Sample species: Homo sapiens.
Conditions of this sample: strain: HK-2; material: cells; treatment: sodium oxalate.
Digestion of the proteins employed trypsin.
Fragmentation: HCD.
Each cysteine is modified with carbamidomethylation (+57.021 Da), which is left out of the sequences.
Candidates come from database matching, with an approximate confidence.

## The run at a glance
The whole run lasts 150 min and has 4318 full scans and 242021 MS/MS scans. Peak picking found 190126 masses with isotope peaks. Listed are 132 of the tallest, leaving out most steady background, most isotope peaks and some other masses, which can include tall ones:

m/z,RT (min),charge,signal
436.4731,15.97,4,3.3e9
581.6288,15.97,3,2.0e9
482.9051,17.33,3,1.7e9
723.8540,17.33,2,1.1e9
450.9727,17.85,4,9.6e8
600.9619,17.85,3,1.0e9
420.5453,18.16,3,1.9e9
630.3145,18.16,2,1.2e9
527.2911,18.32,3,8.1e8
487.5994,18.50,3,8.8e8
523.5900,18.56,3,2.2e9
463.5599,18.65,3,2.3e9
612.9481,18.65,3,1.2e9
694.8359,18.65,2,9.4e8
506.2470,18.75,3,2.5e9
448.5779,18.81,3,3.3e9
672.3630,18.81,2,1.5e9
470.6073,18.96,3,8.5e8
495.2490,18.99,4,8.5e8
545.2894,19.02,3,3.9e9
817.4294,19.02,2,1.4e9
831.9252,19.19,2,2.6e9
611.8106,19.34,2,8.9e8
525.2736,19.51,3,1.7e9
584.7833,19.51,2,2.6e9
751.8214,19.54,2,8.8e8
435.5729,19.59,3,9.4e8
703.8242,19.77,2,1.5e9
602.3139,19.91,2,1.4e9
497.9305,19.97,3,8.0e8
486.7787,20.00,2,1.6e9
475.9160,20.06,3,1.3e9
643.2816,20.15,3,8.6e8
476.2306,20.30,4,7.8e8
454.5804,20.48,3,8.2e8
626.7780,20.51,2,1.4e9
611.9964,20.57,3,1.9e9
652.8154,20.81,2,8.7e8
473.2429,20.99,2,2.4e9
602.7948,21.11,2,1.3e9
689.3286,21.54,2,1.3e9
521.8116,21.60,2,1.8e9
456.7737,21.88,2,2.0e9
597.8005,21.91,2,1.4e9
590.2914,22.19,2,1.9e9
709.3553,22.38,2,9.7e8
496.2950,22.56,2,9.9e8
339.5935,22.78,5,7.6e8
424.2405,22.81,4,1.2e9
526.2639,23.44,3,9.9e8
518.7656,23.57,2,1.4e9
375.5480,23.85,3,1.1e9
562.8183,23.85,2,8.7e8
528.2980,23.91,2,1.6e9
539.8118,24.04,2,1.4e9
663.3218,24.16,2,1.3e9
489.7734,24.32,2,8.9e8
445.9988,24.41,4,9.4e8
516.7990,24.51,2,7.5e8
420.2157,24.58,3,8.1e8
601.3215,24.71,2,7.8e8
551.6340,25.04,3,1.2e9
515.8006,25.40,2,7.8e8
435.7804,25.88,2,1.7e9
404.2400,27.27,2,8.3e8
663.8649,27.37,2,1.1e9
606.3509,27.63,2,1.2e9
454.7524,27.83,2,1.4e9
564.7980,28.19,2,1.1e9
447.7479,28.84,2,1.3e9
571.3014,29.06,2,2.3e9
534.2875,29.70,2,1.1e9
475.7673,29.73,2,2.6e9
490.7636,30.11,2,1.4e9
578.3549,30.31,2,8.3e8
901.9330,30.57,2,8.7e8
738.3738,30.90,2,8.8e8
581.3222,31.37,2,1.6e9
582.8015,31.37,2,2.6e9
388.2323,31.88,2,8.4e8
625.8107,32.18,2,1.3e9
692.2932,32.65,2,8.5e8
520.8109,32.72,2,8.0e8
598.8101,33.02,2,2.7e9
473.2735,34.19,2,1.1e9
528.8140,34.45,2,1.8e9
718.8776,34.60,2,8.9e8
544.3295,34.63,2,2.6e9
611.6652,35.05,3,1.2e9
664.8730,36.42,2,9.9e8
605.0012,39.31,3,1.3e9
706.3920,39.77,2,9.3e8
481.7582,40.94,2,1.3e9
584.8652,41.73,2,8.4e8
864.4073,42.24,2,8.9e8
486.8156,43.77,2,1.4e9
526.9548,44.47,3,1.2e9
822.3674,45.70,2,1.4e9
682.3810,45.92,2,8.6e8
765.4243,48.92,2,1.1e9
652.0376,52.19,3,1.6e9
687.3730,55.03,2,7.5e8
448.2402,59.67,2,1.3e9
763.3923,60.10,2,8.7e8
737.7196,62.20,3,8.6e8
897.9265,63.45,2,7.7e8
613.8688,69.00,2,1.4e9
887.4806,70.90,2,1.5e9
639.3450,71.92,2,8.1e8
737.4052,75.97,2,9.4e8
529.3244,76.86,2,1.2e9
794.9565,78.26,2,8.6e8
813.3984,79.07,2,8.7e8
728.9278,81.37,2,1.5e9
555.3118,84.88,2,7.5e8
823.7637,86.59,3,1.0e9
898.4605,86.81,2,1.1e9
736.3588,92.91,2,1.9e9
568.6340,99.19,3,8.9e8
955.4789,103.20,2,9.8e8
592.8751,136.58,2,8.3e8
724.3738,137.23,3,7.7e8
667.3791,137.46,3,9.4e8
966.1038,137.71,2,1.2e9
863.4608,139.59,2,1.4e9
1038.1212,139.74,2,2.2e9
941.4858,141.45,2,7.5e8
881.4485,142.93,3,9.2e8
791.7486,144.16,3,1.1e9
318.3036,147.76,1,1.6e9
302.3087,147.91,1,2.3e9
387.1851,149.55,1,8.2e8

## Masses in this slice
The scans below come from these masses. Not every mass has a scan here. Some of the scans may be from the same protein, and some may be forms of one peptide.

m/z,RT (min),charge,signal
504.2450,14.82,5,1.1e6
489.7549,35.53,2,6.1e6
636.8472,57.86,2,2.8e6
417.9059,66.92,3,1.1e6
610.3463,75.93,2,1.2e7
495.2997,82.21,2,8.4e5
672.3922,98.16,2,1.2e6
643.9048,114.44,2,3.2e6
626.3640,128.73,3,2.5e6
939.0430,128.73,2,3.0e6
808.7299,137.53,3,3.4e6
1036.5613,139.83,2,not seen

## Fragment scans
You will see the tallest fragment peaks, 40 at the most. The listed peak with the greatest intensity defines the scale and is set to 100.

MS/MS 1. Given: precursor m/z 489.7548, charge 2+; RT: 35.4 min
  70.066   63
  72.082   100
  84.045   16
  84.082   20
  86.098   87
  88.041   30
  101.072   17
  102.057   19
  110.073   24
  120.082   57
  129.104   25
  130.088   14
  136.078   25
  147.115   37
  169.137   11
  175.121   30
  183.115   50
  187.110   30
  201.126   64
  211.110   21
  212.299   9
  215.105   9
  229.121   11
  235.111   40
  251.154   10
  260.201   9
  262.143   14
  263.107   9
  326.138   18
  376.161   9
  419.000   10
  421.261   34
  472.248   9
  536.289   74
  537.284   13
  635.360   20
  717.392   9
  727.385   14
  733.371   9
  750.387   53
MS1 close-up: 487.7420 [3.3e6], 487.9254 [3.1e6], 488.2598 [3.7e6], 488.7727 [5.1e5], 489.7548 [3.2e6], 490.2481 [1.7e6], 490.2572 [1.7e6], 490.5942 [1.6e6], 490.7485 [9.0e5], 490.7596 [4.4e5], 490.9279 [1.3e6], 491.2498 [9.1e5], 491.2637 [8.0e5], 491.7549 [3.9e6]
Fragment annotation: 175.121 = y1; 421.261 = y3; 536.289 = y4; 635.360 = y5; 750.387 = y6; 229.121 = b2; 211.110 = b2-H2O; 326.138 = b3-H2O; 102.057 = a1; 201.126 = a2; 187.110 = internal VD-CO; 215.105 = internal VD; 235.111 = internal DF-CO; 263.107 = internal DF; 72.082 = imm(V); 84.045 = imm(E-H2O); 88.041 = imm(D); 120.082 = imm(F)
Peptide call: EVDVDFVR
Reliability: 0.99
Could also be: none close

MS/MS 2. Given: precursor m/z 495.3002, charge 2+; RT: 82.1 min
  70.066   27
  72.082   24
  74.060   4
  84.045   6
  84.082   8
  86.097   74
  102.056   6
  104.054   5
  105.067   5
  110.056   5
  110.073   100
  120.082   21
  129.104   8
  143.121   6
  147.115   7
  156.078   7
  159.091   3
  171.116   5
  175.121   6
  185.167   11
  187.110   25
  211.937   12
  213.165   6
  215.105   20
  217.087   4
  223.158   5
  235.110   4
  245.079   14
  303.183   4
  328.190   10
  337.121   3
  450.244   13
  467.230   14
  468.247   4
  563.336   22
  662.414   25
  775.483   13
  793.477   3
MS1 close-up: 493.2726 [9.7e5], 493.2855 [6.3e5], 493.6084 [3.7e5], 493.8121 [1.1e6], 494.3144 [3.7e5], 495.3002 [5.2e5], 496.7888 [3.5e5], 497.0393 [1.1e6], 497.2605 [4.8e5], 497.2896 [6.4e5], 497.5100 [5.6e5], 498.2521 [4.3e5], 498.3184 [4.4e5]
Fragment annotation: 175.121 = y1; 303.183 = y3; 450.244 = y4; 563.336 = y5; 662.414 = y6; 775.483 = y7; 215.105 = b2; 328.190 = b3; 187.110 = a2; 72.082 = imm(V); 86.097 = imm(L/I); 120.082 = imm(F)
Peptide call: DVIVLFGAR
Reliability: 0.99
Could also be: none close

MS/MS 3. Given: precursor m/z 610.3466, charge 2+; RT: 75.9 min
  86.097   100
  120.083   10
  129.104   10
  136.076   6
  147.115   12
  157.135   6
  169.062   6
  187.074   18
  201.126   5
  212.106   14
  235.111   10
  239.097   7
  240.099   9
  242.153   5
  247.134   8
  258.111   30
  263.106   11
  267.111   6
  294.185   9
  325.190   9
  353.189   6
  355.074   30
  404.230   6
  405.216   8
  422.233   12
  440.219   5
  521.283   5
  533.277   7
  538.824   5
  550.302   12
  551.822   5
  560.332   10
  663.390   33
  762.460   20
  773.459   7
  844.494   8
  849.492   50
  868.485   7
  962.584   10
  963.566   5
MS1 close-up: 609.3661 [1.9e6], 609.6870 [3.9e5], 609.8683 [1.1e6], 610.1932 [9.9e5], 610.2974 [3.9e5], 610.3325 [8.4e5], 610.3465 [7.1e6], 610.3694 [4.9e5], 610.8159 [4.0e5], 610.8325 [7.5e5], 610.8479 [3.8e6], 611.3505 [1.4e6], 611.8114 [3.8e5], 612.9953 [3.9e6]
Fragment annotation: 147.115 = y1; 294.185 = y2; 550.302 = y4; 663.390 = y5; 762.460 = y6; 849.492 = y7; 962.584 = y8; 187.074 = b2; 258.111 = b3; 129.104 = y1-H2O; 405.216 = y3-NH3; 533.277 = y4-NH3; 169.062 = b2-H2O; 240.099 = b3-H2O; 353.189 = b4-H2O; 440.219 = b5-H2O; 201.126 = internal LS; 242.153 = internal LQ; 86.097 = imm(L/I); 120.083 = imm(F)
Peptide call: EGALSVLQQFK
Reliability: 0.99
Could also be: none close

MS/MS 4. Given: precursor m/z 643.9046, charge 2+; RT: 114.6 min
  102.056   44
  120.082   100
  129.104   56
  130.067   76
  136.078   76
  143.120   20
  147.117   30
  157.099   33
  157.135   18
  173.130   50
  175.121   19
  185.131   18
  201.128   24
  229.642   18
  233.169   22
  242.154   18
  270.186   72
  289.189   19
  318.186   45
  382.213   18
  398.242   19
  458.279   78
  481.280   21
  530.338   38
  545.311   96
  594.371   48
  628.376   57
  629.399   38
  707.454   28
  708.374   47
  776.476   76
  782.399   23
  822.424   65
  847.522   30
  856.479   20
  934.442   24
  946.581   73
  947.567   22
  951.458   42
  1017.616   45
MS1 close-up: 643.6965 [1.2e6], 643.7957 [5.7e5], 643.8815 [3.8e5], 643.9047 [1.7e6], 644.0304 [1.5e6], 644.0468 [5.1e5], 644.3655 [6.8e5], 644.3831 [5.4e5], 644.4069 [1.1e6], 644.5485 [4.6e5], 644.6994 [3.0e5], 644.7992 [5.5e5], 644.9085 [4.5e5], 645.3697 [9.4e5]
Fragment annotation: 147.117 = y1; 629.399 = y7; 1017.616 = y11; 594.371 = y13++; 157.099 = b2; 270.186 = b3; 545.311 = b6; 201.128 = y2-NH3; 129.104 = a2; 242.154 = internal AAV; 318.186 = internal LGF; 120.082 = imm(F)
Peptide call: VGLGFAIAAAVVAK
Reliability: 0.70
Could also be: none close

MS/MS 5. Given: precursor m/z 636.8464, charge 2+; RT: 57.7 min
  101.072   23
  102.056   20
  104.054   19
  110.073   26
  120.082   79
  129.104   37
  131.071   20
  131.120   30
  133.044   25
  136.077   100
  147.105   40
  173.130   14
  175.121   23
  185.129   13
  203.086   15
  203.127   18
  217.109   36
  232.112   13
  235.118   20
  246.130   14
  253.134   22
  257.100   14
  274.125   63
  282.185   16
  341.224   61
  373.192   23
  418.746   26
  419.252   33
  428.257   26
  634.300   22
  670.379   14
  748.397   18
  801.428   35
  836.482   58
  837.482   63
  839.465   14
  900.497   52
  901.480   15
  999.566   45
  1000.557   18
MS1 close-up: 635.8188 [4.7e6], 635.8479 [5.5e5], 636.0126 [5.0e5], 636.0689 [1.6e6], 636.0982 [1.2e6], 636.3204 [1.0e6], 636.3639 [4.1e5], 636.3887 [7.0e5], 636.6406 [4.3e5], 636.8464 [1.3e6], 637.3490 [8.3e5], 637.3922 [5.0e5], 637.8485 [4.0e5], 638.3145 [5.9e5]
Fragment annotation: 341.224 = y3; 428.257 = y4; 670.379 = y6; 801.428 = y7; 900.497 = y8; 999.566 = y9; 274.125 = b2; 373.192 = b3; 129.104 = y1-H2O; 246.130 = a2; 102.056 = imm(E); 104.054 = imm(M); 133.044 = imm(C(cam))
Peptide call: ICVVMLESPPK
Reliability: 0.99
Could also be: none close

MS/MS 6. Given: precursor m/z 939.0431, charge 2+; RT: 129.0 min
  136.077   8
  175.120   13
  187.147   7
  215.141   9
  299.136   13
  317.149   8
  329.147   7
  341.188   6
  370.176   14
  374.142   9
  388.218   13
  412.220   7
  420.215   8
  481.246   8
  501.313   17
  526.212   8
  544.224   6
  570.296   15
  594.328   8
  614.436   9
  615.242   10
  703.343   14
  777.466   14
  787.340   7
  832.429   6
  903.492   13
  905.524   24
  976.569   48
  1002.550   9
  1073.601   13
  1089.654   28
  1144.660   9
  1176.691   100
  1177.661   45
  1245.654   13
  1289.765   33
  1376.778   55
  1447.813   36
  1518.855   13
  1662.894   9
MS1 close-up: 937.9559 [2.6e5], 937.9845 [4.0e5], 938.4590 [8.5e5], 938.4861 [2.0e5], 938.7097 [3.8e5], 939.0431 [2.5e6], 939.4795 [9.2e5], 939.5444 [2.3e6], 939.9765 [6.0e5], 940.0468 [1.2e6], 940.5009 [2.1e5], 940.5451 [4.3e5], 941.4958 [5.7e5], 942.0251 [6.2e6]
Fragment annotation: 175.120 = y1; 501.313 = y4; 777.466 = y6; 905.524 = y7; 976.569 = y8; 1089.654 = y9; 1176.691 = y10; 1289.765 = y11; 1376.778 = y12; 1447.813 = y13; 1518.855 = y14; 1662.894 = y16; 215.141 = b2; 341.188 = b4-H2O; 412.220 = b5-H2O; 570.296 = b7-H2O; 1245.654 = b13-H2O; 187.147 = a2; 317.149 = internal TGSA; 136.077 = imm(Y)
Peptide call: ITGSAASISLAQYLINVR
Reliability: 0.99
Could also be: none close

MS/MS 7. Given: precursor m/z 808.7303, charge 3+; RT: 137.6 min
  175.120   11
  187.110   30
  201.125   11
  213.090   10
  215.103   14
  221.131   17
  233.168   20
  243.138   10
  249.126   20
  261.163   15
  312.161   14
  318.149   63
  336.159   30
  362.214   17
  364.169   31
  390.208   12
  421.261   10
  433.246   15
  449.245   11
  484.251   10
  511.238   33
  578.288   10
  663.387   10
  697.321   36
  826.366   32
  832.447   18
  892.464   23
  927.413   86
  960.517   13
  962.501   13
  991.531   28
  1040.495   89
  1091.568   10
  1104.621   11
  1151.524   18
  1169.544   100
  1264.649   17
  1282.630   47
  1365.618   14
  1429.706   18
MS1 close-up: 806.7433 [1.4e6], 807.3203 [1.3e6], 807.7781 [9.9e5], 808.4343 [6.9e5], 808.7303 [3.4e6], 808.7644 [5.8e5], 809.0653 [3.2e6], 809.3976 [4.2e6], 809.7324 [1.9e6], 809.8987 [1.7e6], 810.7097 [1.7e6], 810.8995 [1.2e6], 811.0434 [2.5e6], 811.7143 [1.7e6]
Fragment annotation: 832.447 = y7; 960.517 = y8; 1365.618 = y11; 215.103 = b2; 187.110 = a2
Peptide call: DVSSLFPDVVNCMQTDNLELK
Reliability: 0.60
Could also be: none close

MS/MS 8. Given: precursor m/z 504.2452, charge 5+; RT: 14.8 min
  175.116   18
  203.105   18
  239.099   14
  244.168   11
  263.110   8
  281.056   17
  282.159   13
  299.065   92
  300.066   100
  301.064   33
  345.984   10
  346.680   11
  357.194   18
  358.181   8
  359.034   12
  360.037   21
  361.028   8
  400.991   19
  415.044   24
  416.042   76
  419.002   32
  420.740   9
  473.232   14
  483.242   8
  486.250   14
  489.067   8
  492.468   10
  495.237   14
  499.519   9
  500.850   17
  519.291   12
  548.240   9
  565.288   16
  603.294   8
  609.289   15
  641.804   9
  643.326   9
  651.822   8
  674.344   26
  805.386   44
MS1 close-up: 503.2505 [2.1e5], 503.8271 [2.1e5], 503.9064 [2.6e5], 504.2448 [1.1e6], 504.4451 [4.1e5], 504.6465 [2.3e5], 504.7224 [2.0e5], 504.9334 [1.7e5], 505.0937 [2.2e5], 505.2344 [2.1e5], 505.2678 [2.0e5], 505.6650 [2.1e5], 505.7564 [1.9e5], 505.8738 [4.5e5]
Fragment annotation: 175.116 = y1; 519.291 = y4; 651.822 = y11++; 609.289 = y16+++; 357.194 = b3; 346.680 = b6++; 420.740 = y7-H2O++; 674.344 = b6-H2O; 473.232 = b9-H2O++
Peptide call: RAEPHTPSSHDAEEDEPLKESR
Reliability: 0.60
Could also be: none close

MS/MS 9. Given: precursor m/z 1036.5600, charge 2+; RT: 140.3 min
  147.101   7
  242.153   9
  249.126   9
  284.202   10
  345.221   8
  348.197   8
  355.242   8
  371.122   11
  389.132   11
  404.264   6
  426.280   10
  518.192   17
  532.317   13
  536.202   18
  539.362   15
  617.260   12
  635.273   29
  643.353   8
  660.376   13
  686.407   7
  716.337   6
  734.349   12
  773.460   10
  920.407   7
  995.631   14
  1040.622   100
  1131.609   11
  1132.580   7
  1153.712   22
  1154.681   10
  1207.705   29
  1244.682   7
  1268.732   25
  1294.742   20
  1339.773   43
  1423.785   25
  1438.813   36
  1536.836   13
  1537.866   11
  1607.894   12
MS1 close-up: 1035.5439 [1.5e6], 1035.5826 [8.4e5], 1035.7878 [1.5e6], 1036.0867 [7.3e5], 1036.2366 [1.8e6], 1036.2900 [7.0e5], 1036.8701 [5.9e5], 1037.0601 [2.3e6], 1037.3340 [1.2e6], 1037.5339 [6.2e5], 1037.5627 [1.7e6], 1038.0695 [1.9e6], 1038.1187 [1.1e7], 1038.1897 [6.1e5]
Fragment annotation: 1131.609 = y10; 1244.682 = y11; 242.153 = b2
Peptide call: LQDTLEQIEEQLDVALSK
Reliability: 0.60
Could also be: none close

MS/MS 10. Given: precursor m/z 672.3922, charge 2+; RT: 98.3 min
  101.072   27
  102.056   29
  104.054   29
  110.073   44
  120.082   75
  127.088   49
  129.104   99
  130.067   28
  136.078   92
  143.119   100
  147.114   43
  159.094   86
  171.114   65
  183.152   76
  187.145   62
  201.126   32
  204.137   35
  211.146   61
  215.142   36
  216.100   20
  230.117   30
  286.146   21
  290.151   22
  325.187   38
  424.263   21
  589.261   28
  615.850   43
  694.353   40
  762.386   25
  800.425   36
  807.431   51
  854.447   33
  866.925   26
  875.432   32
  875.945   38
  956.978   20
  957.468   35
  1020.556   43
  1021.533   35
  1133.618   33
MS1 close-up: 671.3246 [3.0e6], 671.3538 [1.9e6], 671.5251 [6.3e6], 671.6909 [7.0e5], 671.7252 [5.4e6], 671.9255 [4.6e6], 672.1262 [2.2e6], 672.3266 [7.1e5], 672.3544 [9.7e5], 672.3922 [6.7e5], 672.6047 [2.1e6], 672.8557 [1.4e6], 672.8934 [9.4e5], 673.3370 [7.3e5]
Fragment annotation: 147.114 = y1; 204.137 = y2; 694.353 = y6; 807.431 = y7; 1020.556 = y9; 1133.618 = y10; 615.850 = y11++; 211.146 = b2; 129.104 = y1-H2O; 183.152 = a2; 424.263 = internal PLNV; 102.056 = imm(E); 120.082 = imm(F)
Peptide call: IPLNVLFVEDGK
Reliability: 0.99
Could also be: none close

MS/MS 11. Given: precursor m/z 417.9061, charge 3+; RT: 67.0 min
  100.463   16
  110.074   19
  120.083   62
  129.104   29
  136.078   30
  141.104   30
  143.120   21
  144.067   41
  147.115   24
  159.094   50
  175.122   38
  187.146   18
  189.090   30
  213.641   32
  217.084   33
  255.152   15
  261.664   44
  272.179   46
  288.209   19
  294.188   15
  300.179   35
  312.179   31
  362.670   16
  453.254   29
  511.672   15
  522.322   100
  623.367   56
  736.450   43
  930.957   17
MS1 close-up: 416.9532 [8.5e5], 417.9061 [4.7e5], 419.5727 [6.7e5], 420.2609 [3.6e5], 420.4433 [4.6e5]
Fragment annotation: 175.122 = y1; 312.179 = y2; 522.322 = y4; 261.664 = y4++; 623.367 = y5; 736.450 = y6; 217.084 = b2; 453.254 = y7-NH3++; 189.090 = a2; 110.074 = imm(H); 159.094 = imm(W)
Peptide call: DTLWLTPLHR
Reliability: 0.99
Could also be: none close

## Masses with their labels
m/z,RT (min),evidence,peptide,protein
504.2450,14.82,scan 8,RAEPHTPSSHDAEEDEPLKESR (uncertain),"ANKRD52, if the peptide is right"
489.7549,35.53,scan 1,EVDVDFVR,AP2B1 (or a close relative)
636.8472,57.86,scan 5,ICVVMLESPPK,a variant or close relative of PCBP2
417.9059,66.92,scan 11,DTLWLTPLHR,ANKRD52
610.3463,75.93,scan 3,EGALSVLQQFK,HNRNPR
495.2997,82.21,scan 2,DVIVLFGAR,HACL1
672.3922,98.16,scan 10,IPLNVLFVEDGK,AP2B1
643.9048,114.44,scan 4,VGLGFAIAAAVVAK (uncertain),"HACL1, if the peptide is right"
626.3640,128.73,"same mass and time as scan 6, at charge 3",ITGSAASISLAQYLINVR,PCBP2
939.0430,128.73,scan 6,ITGSAASISLAQYLINVR,PCBP2
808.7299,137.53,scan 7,DVSSLFPDVVNCMQTDNLELK (uncertain),"AP2B1, if the peptide is right"
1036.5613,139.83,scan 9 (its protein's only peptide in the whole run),LQDTLEQIEEQLDVALSK (uncertain),"VPS50, if the peptide is right (rests on one peptide)"

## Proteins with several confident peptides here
- Scans 1 and 10: 2 peptides of AP-2 complex subunit beta (AP2B1, P63010). These scans cover residues 364-371 and 820-831 of its 937 residues. 1 of the peptides could also come from a close relative. Scan 7 may belong here too.
- Scans 5 and 6: 2 peptides of Poly(rC)-binding protein 2 (PCBP2, Q15366) or of its close relatives.